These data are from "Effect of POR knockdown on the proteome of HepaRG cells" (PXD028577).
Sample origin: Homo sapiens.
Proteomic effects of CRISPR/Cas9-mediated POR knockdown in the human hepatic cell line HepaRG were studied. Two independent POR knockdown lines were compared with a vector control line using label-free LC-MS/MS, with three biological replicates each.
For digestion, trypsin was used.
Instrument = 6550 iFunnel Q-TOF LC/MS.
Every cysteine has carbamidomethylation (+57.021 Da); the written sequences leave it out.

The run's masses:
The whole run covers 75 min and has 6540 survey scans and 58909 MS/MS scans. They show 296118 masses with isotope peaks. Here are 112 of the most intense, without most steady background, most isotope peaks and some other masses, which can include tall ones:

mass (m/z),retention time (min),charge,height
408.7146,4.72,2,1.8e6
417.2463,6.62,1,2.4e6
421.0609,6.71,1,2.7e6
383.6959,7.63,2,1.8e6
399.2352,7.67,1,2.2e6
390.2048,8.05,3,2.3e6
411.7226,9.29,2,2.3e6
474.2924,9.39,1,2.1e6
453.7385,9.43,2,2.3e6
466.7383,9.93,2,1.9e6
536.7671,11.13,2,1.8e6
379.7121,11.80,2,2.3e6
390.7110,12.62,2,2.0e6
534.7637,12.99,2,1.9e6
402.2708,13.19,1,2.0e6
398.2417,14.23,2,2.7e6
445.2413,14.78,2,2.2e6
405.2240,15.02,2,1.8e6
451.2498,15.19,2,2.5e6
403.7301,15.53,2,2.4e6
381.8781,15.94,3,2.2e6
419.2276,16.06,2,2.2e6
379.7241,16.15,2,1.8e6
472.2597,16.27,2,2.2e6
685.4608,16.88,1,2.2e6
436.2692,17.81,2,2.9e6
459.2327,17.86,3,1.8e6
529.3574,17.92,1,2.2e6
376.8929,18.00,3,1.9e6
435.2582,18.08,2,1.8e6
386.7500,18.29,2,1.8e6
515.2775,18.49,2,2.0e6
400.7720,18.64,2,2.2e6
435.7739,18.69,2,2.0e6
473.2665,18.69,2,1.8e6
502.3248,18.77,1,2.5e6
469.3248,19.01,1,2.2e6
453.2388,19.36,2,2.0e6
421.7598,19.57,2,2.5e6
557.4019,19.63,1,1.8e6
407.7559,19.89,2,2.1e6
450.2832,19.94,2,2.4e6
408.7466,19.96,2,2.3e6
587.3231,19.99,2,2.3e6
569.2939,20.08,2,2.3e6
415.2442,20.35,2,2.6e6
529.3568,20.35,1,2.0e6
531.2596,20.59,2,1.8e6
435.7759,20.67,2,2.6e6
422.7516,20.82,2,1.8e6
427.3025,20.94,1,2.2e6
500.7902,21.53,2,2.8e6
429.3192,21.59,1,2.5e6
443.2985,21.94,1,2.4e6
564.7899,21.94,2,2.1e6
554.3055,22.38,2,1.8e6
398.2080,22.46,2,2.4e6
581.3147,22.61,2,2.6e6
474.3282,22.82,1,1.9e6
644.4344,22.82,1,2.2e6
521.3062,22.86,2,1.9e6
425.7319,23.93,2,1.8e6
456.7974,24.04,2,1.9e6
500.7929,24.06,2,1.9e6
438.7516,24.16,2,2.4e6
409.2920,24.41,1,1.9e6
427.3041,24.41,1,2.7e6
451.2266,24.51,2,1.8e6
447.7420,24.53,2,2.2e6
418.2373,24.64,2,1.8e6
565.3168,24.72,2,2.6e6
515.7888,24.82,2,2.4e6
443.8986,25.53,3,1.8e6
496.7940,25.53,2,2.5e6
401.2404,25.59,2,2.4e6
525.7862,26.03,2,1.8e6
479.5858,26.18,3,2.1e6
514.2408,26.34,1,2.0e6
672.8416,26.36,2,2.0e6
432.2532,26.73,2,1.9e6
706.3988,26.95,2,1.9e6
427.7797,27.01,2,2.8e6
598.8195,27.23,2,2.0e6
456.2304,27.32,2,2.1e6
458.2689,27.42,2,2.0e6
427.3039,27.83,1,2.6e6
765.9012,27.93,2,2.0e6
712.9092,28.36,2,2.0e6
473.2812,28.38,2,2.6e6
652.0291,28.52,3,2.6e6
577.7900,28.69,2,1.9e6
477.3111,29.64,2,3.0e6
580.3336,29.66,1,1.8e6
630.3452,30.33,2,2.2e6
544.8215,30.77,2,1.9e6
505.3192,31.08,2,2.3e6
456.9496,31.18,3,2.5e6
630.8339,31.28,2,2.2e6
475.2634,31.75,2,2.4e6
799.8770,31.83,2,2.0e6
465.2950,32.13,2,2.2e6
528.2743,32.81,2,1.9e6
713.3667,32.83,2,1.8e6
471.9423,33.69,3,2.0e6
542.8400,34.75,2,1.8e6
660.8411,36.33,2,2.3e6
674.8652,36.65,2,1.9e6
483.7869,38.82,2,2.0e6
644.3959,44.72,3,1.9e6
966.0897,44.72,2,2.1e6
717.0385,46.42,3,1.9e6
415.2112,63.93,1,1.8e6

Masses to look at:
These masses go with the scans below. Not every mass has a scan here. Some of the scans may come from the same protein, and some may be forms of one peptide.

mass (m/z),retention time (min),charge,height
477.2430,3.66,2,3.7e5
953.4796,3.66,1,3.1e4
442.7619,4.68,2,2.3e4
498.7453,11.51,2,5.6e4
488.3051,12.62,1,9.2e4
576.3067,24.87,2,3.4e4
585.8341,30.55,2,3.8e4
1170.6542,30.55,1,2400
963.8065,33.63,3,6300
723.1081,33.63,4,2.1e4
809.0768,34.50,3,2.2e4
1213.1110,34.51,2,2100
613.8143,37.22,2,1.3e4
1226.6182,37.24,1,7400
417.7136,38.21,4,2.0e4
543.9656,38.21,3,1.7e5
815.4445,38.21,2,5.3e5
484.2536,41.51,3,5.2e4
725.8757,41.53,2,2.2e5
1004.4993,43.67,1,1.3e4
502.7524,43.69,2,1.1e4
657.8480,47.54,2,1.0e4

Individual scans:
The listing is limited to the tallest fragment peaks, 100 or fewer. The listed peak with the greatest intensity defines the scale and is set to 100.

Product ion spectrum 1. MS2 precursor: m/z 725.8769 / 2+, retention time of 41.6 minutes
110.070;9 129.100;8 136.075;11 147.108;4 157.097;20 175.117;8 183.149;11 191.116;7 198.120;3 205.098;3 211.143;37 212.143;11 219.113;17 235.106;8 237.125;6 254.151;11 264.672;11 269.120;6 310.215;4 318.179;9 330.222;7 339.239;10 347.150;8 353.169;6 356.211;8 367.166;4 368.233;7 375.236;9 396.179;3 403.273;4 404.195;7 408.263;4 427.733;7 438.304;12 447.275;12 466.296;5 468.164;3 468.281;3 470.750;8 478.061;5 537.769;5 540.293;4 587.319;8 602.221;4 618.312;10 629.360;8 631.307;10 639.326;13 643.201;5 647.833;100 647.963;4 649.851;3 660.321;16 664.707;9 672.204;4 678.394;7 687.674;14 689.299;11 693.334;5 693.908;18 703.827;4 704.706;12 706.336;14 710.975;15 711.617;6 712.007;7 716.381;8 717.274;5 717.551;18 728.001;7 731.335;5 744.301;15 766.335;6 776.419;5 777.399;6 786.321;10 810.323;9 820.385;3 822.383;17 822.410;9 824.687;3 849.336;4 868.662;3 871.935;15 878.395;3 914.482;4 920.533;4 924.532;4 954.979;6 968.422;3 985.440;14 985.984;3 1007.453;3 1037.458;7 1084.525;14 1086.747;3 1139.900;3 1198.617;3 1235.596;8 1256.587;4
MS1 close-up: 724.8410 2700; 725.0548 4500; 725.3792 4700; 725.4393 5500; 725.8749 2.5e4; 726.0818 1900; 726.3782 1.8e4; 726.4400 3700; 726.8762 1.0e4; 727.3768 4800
Rank 1: GVPLVYEAFNWR (99%)
Protein: Phosphoenolpyruvate carboxykinase [GTP], mitochondrial (PCK2, Q16822)
Assignments: y10²⁺ (647.833); b2 (157.097); y6 (822.383); y8 (1084.525); y7 (985.440); y10-NH3²⁺ (639.326); a5 (438.304); b3 (254.151); imm(Y) (136.075); y1 (175.117); b6 (629.360); a2 (129.100); b5 (466.296); y5 (693.334); y7-NH3 (968.422)

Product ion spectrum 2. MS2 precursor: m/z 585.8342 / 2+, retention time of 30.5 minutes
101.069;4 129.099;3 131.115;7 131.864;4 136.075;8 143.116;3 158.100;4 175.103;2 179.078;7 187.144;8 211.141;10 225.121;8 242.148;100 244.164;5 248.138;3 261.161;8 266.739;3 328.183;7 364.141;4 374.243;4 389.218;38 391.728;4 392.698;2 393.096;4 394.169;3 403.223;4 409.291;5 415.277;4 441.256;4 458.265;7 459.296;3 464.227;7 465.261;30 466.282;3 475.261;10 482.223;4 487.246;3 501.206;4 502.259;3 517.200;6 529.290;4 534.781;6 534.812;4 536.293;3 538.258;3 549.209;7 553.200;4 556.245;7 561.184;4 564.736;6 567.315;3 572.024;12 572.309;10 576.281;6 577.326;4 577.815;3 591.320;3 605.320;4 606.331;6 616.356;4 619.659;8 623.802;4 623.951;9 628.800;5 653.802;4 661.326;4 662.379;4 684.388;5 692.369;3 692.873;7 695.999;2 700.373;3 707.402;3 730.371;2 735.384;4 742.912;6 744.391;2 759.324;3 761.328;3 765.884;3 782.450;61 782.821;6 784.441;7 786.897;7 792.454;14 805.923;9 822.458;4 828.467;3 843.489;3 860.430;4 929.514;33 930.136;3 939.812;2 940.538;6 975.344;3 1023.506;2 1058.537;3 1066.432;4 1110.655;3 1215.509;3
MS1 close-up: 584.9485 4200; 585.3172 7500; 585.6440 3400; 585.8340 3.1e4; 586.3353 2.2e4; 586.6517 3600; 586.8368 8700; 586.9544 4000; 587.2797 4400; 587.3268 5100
Rank 1: LQFPLPTAQR (99%)
Protein: Galactokinase (GALK1, P51570)
Assignments: b2 (242.148); y7 (782.450); b3 (389.218); y8 (929.514); y8²⁺ (465.261); y4 (475.261); y5 (572.309); internal PL (211.141); b2-NH3 (225.121); p-NH3²⁺ (577.326); y7²⁺ (391.728); y9²⁺ (529.290); imm(Q) (101.069)

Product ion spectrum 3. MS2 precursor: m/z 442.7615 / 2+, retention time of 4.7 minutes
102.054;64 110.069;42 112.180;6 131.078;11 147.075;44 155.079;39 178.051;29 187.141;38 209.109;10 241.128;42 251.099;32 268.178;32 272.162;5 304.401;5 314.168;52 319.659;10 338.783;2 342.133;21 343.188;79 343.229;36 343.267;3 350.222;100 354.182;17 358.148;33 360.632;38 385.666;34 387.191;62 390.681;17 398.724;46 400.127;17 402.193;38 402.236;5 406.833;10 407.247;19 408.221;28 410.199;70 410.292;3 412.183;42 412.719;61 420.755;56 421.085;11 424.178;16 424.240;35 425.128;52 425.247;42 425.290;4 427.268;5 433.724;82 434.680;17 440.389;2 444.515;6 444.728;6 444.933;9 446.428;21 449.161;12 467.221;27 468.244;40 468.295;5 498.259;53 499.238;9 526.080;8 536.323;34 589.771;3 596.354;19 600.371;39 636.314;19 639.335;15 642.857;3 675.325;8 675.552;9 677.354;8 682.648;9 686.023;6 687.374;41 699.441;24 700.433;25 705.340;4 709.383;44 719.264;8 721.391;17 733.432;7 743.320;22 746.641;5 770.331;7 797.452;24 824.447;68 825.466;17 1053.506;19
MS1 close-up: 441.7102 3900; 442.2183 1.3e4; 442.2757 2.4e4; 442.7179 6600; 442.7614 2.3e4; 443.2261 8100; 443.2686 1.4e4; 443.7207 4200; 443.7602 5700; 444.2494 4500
Rank 1: ANVEKPVK (35%); alternatively anything else (65%)
Protein: Golgi reassembly-stacking protein 2 (GORASP2, Q9H8Y8) (or a close relative), if the peptide is right
Assignments: y6²⁺ (350.222); imm(E) (102.054); y5 (600.371); y3 (343.229); y6 (699.441); y7²⁺ (407.247); b7-NH3 (721.391); b6 (639.335)

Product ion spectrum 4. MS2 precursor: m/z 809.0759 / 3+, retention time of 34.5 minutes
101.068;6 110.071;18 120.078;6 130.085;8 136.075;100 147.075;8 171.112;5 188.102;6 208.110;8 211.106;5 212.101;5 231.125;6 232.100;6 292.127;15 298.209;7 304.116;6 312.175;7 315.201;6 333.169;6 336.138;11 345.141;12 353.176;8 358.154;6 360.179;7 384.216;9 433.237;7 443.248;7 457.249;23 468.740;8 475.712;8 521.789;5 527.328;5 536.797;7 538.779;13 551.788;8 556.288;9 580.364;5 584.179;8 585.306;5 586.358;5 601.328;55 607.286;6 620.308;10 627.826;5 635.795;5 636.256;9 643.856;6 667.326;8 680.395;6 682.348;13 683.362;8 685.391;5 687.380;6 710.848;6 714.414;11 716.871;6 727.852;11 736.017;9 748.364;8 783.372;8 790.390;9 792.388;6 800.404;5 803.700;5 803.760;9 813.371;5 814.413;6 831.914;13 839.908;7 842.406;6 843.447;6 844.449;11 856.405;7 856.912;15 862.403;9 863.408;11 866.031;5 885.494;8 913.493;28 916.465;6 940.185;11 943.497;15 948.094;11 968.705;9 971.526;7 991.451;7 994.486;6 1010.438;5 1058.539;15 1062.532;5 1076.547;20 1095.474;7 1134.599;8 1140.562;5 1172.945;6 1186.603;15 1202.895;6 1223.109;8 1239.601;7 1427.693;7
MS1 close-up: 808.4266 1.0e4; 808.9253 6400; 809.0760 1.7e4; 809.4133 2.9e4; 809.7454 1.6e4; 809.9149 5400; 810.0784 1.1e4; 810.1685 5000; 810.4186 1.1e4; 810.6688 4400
Rank 1: LAHFSPFLYYQSQELPNGSVK (99%)
Protein: Na(+)/H(+) exchange regulatory cofactor NHE-RF3 (PDZK1, Q5T2W1) (or a close relative)
Assignments: imm(Y) (136.075); y6 (601.328); b8 (913.493); b8²⁺ (457.249); b9 (1076.547); imm(H) (110.071); y11 (1186.603); internal YQ (292.127); y10 (1058.539); b9²⁺ (538.779); internal SQE (345.141); b12²⁺ (727.852); y7 (714.414); b10²⁺ (620.308); b5 (556.288); y1-NH3 (130.085); b13-NH3²⁺ (783.372); y13-NH3²⁺ (748.364); a8 (885.494); b10 (1239.601); y9 (971.526); b14²⁺ (856.405); y3-H2O (315.201); imm(F) (120.078); y8 (843.447); b7 (800.404); internal PN (212.101)
Another precursor seems to contribute: AILVDLEPGTMDSVR (2+, m/z 808.42): b3 (298.209); y5 (607.286); y8 (862.403); y9 (991.451)

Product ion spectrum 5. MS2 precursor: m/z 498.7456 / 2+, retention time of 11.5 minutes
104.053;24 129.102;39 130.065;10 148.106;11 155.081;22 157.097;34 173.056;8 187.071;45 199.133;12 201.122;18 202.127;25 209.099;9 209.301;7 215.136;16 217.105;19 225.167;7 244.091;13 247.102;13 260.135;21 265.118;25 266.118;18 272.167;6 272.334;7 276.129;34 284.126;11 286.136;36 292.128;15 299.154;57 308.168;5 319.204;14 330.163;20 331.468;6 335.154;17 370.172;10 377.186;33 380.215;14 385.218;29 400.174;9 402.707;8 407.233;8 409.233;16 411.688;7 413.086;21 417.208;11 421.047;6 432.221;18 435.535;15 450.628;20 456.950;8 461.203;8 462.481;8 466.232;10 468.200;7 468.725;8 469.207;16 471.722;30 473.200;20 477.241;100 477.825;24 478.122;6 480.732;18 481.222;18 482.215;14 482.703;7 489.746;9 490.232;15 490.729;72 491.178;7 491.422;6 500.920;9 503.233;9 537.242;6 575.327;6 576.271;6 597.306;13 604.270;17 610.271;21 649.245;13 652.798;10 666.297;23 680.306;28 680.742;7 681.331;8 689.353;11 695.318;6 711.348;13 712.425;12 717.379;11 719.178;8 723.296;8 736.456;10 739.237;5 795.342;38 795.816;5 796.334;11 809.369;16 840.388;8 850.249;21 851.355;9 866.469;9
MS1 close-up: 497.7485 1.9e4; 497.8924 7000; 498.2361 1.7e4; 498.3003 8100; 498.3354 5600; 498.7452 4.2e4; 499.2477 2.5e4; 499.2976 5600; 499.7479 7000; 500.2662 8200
Rank 1: [Carbamyl]-IENHEGVR (85%); alternatively anything else (15%)
Protein: Pyruvate kinase PKM (PKM, P14618)
Assignments: y5²⁺ (299.154); a1 (129.102); b2 (286.136); b1 (157.097); b5 (666.297); p-NH3²⁺ (490.232); y5 (597.306); b5-NH3 (649.245); y6 (711.348); b3 (400.174); p-H2O²⁺ (489.746); b6 (723.296); y7 (840.388); b7²⁺ (411.688); b4 (537.242)

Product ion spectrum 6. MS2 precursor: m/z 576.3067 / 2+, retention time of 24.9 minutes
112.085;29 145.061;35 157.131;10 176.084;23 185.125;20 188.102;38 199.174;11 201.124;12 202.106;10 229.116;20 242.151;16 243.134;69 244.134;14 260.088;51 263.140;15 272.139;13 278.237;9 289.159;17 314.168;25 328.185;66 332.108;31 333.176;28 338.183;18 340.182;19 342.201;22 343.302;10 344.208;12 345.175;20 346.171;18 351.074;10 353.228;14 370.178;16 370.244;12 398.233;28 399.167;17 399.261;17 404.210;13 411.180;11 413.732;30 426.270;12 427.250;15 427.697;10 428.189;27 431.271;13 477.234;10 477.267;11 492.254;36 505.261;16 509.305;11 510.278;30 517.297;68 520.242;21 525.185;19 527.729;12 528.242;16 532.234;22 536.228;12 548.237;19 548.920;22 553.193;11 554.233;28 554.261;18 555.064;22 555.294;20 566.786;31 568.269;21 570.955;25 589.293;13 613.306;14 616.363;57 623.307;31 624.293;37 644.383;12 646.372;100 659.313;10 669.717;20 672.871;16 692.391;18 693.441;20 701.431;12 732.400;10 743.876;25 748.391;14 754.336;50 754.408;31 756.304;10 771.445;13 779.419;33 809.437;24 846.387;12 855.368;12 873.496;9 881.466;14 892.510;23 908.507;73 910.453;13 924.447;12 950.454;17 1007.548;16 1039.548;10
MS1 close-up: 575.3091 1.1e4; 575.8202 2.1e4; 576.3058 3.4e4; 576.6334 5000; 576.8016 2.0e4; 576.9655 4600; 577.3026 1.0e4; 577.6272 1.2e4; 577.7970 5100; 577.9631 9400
Rank 1: SGDLYVLAADK (90%)
Protein: Isoleucine--tRNA ligase, mitochondrial (IARS2, Q9NSE4)
Assignments: y5 (517.297); y6 (616.363); b3 (260.088); b2 (145.061); y7 (779.419); y3 (333.176); y8 (892.510); y9 (1007.548); y2-H2O (244.134); b7 (748.391); y4 (404.210); b5 (536.228)
Another precursor seems to contribute: LEVYPTSLTK (2+, m/z 575.82): b2 (243.134); b3 (342.201); b4 (505.261); y6 (646.372); y7 (809.437); y8 (908.507)

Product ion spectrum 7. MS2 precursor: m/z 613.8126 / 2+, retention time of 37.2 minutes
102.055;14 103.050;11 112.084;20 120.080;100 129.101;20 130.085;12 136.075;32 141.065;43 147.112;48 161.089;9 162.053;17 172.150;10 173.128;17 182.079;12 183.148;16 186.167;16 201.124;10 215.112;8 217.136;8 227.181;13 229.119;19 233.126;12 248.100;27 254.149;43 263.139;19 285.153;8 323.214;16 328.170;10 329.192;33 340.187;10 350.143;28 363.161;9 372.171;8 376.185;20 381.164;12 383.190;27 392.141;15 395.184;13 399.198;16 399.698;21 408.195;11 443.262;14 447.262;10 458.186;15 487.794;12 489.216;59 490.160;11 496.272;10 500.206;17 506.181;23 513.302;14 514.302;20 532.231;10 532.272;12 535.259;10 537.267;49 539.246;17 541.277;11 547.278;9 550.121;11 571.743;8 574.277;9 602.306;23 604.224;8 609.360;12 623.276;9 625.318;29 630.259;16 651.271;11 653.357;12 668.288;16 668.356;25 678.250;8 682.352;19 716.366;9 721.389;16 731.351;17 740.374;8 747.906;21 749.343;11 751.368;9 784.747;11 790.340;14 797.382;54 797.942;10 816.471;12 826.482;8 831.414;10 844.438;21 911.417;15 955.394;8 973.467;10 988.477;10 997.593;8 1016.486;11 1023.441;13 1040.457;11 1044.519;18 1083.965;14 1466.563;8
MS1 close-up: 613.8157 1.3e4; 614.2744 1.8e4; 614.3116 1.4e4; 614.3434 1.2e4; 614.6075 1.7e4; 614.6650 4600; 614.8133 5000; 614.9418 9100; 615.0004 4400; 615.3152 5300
Rank 1: [Carbamyl]-PLELELCPGR (85%); alternatively anything else (15%)
Protein: N-acetylneuraminate-9-phosphate synthase (NANS, Q9NR45)
Assignments: y4 (489.216); b2 (254.149); b1 (141.065); y3 (329.192); b5 (625.318); b3 (383.190); y5 (602.306); y7 (844.438); y6 (731.351); imm(E) (102.055); y8 (973.467); b4 (496.272); y2-NH3 (215.112)

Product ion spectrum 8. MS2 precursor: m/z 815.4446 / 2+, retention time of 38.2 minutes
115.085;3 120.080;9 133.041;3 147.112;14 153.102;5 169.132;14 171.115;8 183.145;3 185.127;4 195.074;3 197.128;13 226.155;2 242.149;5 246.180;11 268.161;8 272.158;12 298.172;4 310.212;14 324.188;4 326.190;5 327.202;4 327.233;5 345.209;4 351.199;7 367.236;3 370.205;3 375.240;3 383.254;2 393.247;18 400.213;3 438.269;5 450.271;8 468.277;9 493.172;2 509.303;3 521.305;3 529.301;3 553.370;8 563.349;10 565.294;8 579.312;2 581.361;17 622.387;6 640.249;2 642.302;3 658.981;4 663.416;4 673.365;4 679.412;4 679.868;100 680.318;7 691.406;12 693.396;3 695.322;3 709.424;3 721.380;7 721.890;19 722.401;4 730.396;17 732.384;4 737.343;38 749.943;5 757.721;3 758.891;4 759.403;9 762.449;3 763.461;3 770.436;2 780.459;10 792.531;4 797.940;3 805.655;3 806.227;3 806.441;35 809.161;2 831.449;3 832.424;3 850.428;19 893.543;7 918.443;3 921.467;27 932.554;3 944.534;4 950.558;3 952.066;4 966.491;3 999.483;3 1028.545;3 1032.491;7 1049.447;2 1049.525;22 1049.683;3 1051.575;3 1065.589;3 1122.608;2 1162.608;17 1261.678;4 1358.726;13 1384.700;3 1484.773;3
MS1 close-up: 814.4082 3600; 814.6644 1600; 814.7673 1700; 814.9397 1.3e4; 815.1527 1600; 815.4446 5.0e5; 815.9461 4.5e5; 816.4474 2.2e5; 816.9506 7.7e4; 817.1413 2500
Rank 1: LGTPVLQALGDGDFVK (99%)
Protein: Phosphoenolpyruvate carboxykinase [GTP], mitochondrial (PCK2, Q16822)
Assignments: y13²⁺ (679.868); y7 (737.343); p-H2O²⁺ (806.441); y9 (921.467); y10 (1049.525); y8 (850.428); y14-NH3²⁺ (721.890); y3 (393.247); y14²⁺ (730.396); y11 (1162.608); b6 (581.361); internal PVL (310.212); y1 (147.112); internal PV-CO (169.132); internal PV (197.128); y13 (1358.726); b7-H2O (691.406); b3 (272.158); y2 (246.180); b8 (780.459); b6-H2O (563.349); imm(F) (120.080); b5 (468.277); b5-H2O (450.271); a6 (553.370); b2 (171.115); y5 (565.294); y6 (680.318); y14-H2O²⁺ (721.380); b4-H2O (351.199); y10-NH3 (1032.491); b9 (893.543); internal PVLQAL (622.387); b2-H2O (153.102); internal LQ (242.149); internal PVLQ (438.269); internal AL (185.127); y12 (1261.678); y15²⁺ (758.891); b11 (1065.589); b10-H2O (932.554); b8-H2O (762.449); y8-H2O (832.424); y3-H2O (375.240); b10 (950.558); internal PVLQA (509.303); b14 (1384.700); b7 (709.424); internal QALG (370.205); b12 (1122.608)

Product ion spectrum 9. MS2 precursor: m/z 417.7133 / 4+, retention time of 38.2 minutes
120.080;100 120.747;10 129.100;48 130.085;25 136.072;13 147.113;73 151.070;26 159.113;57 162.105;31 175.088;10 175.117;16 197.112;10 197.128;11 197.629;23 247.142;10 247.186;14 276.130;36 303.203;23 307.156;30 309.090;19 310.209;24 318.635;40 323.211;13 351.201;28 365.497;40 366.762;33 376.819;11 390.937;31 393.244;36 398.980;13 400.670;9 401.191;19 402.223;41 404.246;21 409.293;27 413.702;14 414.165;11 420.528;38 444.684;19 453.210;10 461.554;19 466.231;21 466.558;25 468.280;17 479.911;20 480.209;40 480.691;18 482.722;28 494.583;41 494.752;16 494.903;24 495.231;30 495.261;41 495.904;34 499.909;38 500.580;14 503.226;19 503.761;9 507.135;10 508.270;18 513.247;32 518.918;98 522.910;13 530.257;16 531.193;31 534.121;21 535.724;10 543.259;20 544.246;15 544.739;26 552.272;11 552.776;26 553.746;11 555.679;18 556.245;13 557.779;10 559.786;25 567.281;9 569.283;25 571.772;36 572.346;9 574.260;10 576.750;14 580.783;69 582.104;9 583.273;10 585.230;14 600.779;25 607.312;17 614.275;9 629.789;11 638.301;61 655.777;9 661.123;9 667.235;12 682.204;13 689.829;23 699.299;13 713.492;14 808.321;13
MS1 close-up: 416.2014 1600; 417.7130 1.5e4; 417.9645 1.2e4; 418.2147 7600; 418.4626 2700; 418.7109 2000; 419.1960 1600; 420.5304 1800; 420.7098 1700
Rank 1: LGTPVLQALGDGDFVK with a calcium ion in place of two protons (+37.947 Da) (unlocalised) (40%); alternatively anything else (60%)
Protein: Phosphoenolpyruvate carboxykinase [GTP], mitochondrial (PCK2, Q16822), if the peptide is right
Assignments: imm(F) (120.080); y1 (147.113); y9²⁺ (480.209); y3 (393.244); b4-H2O (351.201); y1-NH3 (130.085); y11²⁺ (600.779); y13-H2O²⁺ (689.829); y8²⁺ (444.684); y4 (508.270); b5 (468.280); y10²⁺ (544.246); y3²⁺ (197.128); y10-NH3²⁺ (535.724)

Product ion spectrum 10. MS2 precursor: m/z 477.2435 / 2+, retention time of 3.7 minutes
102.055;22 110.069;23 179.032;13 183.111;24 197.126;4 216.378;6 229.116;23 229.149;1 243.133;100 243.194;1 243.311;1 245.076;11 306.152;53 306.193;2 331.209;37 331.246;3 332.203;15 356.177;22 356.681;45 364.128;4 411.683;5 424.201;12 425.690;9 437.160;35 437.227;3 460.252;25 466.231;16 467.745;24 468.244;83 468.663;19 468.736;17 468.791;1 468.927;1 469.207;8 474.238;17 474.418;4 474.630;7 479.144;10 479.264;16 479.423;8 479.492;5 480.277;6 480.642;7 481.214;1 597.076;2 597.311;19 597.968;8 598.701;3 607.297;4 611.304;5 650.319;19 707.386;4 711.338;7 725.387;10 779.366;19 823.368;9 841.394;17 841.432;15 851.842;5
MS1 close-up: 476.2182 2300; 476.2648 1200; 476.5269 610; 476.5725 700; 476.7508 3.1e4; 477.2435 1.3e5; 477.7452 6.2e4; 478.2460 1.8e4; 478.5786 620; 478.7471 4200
Rank 1: IENHEGVR (98%)
Protein: Pyruvate kinase PKM (PKM, P14618)
Assignments: b2 (243.133); p-H2O²⁺ (468.244); y3 (331.209); y4 (460.252); imm(H) (110.069); imm(E) (102.055); y6²⁺ (356.177); y5 (597.311); b7 (779.366); p-NH3²⁺ (468.736); y7-NH3 (823.368)

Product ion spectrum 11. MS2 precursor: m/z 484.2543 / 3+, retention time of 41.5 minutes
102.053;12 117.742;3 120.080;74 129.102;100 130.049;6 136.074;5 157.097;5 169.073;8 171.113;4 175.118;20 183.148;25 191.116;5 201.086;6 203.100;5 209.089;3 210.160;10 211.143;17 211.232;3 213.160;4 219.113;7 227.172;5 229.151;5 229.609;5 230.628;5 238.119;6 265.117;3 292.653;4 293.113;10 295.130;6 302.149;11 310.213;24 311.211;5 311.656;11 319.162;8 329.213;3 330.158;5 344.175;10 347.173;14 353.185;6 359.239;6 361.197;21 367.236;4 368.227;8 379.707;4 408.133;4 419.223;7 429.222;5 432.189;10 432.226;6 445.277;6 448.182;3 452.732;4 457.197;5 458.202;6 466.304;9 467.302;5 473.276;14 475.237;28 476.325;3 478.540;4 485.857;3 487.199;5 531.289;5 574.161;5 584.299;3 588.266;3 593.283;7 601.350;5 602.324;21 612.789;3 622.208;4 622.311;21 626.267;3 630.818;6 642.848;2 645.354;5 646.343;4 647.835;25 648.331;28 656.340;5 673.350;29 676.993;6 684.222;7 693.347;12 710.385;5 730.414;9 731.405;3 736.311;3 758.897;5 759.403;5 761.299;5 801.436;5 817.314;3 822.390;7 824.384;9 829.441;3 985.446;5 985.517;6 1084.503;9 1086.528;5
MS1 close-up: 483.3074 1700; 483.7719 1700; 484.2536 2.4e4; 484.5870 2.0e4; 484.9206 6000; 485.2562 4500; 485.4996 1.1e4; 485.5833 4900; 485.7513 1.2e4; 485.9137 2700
The same neutral mass as scan 1, in a different charge state and at about the same time. Shared peaks include scan 1's b2, b5, y1, y5, y6, y7, y8 and y10²⁺.
Rank 1: GVPLVYEAFNWR (99%)
Protein: Phosphoenolpyruvate carboxykinase [GTP], mitochondrial (PCK2, Q16822)
Assignments: a2 (129.102); imm(F) (120.080); internal PLVYEA (673.350); y3 (475.237); y10²⁺+i (648.331); y10²⁺ (647.835); internal PL-CO (183.148); internal VPL (310.213); y4 (622.311); y2 (361.197); y1 (175.118); internal PL (211.143); internal PLVY (473.276); y5²⁺ (347.173); y5 (693.347); y4²⁺ (311.656); internal YE (293.113); y2-NH3 (344.175); y8 (1084.503); b5 (466.304); internal AF (219.113); y6 (822.390); internal EA (201.086); y10³⁺ (432.226); b2 (157.097); y3-NH3²⁺ (229.609); y7 (985.446); internal AF-CO (191.116); imm(Y) (136.074); b4 (367.236); internal LV (213.160); internal YE-CO (265.117); b8 (829.441)

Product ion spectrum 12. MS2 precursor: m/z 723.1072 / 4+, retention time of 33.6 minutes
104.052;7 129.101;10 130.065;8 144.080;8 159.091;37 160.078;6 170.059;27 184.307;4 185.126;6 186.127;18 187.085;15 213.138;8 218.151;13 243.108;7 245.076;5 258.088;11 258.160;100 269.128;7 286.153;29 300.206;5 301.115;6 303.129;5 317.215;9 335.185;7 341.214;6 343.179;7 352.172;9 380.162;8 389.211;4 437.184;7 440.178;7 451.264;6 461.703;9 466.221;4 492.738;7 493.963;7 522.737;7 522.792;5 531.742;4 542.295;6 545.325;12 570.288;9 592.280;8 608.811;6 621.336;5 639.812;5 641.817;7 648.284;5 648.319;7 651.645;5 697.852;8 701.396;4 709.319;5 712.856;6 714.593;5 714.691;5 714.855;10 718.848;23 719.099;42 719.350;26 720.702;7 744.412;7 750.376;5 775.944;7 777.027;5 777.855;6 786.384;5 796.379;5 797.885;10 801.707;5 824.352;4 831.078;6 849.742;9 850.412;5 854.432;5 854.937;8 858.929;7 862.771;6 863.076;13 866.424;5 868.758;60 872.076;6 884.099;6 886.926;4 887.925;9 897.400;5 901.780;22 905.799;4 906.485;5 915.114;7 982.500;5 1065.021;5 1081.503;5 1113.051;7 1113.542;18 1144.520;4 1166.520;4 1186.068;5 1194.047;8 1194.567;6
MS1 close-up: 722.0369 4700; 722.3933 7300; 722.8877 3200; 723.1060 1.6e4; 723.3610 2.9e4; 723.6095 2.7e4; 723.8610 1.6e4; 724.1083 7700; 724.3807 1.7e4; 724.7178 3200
Rank 1: WVGGQHPCFIIAEIGQNHQGDLDVAK (99%)
Protein: N-acetylneuraminate-9-phosphate synthase (NANS, Q9NR45)
Assignments: a2 (258.160); y24³⁺ (868.758); p-NH3⁴⁺+i (719.099); imm(W) (159.091); b2 (286.153); p-NH3⁴⁺+2i (719.350); p-NH3⁴⁺ (718.848); y25³⁺ (901.780); y2 (218.151); y5 (545.325); y15²⁺ (797.885); y1-H2O (129.101); y23³⁺ (849.742); b8²⁺ (461.703); y3 (317.215); y13²⁺ (697.852); y16²⁺+i (854.937); b11²⁺ (648.319); b3 (343.179); y20²⁺ (1113.051); b25³⁺ (915.114); internal GGQ (243.108); internal QGD (301.115); y9 (982.500); y16²⁺ (854.432); b6-NH3 (648.284); b14-NH3²⁺ (796.379); b11-NH3²⁺ (639.812)

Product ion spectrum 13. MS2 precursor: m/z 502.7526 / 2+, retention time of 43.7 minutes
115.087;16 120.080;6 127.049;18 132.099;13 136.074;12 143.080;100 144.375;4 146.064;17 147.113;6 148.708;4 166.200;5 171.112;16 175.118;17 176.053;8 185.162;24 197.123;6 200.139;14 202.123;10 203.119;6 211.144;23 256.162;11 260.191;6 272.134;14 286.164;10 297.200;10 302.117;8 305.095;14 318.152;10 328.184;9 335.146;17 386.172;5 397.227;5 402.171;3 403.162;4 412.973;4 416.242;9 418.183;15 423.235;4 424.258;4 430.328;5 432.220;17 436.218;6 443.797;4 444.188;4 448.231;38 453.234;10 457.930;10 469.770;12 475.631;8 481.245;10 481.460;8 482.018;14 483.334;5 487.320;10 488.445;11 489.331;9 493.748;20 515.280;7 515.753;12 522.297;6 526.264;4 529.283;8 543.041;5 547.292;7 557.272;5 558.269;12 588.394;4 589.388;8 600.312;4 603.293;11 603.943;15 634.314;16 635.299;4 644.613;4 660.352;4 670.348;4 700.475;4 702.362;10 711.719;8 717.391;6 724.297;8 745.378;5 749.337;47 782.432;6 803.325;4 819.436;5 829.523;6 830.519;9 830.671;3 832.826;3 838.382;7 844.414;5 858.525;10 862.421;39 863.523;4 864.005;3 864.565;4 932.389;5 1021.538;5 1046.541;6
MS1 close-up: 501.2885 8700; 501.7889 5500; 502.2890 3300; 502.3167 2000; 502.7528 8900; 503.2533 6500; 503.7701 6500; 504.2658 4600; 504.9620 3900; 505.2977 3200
Rank 1: [Carbamyl]-VLDWICR (85%); alternatively anything else (15%)
Protein: Phosphoenolpyruvate carboxykinase [GTP], mitochondrial (PCK2, Q16822)
Assignments: b1 (143.080); y5 (749.337); y6 (862.421); y3 (448.231); p-H2O²⁺ (493.748); y1 (175.118); y2 (335.146); y4 (634.314); a1 (115.087); b2 (256.162); b4 (557.272); y6-H2O (844.414); b5 (670.348)

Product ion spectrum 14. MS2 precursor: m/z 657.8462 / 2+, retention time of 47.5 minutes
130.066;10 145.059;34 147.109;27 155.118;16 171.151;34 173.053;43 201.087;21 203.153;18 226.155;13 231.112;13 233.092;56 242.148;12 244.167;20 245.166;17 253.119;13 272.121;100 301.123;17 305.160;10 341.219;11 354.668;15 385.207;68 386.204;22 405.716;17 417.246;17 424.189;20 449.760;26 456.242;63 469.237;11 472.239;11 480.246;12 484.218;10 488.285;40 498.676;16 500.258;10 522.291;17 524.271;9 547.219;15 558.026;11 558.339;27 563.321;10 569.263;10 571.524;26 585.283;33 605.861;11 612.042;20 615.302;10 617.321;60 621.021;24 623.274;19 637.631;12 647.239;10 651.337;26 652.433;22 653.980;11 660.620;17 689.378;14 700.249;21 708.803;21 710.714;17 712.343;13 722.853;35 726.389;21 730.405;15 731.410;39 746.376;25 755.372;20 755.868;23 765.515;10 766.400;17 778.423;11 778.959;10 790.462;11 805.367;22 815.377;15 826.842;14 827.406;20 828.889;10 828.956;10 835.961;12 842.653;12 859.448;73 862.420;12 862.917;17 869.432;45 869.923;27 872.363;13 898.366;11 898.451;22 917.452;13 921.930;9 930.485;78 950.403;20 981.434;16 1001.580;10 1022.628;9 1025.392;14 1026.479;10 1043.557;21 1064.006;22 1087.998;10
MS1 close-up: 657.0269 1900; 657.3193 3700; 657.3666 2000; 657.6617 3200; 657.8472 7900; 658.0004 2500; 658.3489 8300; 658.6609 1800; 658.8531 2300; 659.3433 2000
Rank 1: [Carbamyl]-EVLAELEALER (90%)
Protein: Phosphoenolpyruvate carboxykinase [GTP], mitochondrial (PCK2, Q16822)
Assignments: b2 (272.121); y8 (930.485); y7 (859.448); b3 (385.207); b4 (456.242); y5 (617.321); b1 (173.053); y4 (488.285); a1 (145.059); b5 (585.283); b8 (898.451); y9 (1043.557); b7 (827.406); y9²⁺ (522.291); y3 (417.246); y6 (730.405)

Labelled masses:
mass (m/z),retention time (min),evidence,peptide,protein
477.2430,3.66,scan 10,IENHEGVR,PKM
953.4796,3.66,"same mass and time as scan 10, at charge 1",IENHEGVR,PKM
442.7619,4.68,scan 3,ANVEKPVK (only a guess),"GORASP2 (or a close relative), if the peptide is right"
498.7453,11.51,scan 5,[Carbamyl]-IENHEGVR,PKM
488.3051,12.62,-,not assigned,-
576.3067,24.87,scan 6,SGDLYVLAADK,IARS2
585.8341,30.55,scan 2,LQFPLPTAQR,GALK1
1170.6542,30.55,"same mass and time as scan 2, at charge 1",LQFPLPTAQR,GALK1
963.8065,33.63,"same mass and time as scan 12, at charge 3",WVGGQHPCFIIAEIGQNHQGDLDVAK,NANS
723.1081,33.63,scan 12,WVGGQHPCFIIAEIGQNHQGDLDVAK,NANS
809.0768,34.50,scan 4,LAHFSPFLYYQSQELPNGSVK,PDZK1 (or a close relative)
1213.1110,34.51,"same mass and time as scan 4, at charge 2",LAHFSPFLYYQSQELPNGSVK,PDZK1 (or a close relative)
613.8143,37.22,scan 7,[Carbamyl]-PLELELCPGR,NANS
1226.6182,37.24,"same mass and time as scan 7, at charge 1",[Carbamyl]-PLELELCPGR,NANS
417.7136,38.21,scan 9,LGTPVLQALGDGDFVK + a calcium ion in place of two protons (+37.947 Da) (site open) (only a guess),"PCK2, if the peptide is right"
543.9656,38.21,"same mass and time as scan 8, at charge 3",LGTPVLQALGDGDFVK,PCK2
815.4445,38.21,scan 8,LGTPVLQALGDGDFVK,PCK2
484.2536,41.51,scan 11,GVPLVYEAFNWR,PCK2
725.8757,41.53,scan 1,GVPLVYEAFNWR,PCK2
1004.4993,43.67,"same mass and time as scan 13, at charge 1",[Carbamyl]-VLDWICR,PCK2
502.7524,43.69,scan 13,[Carbamyl]-VLDWICR,PCK2
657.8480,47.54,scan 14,[Carbamyl]-EVLAELEALER,PCK2

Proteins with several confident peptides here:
- Scans 1, 8, 11, 13 and 14: 4 peptides of Phosphoenolpyruvate carboxykinase [GTP], mitochondrial (PCK2, Q16822). These scans cover residues 194-209, 458-469, 554-560 and 625-635 of its 640 residues. Scan 9 may belong here too.
- Scans 7 and 12: 2 peptides of N-acetylneuraminate-9-phosphate synthase (NANS, Q9NR45). These scans cover residues 2-37 of its 359 residues.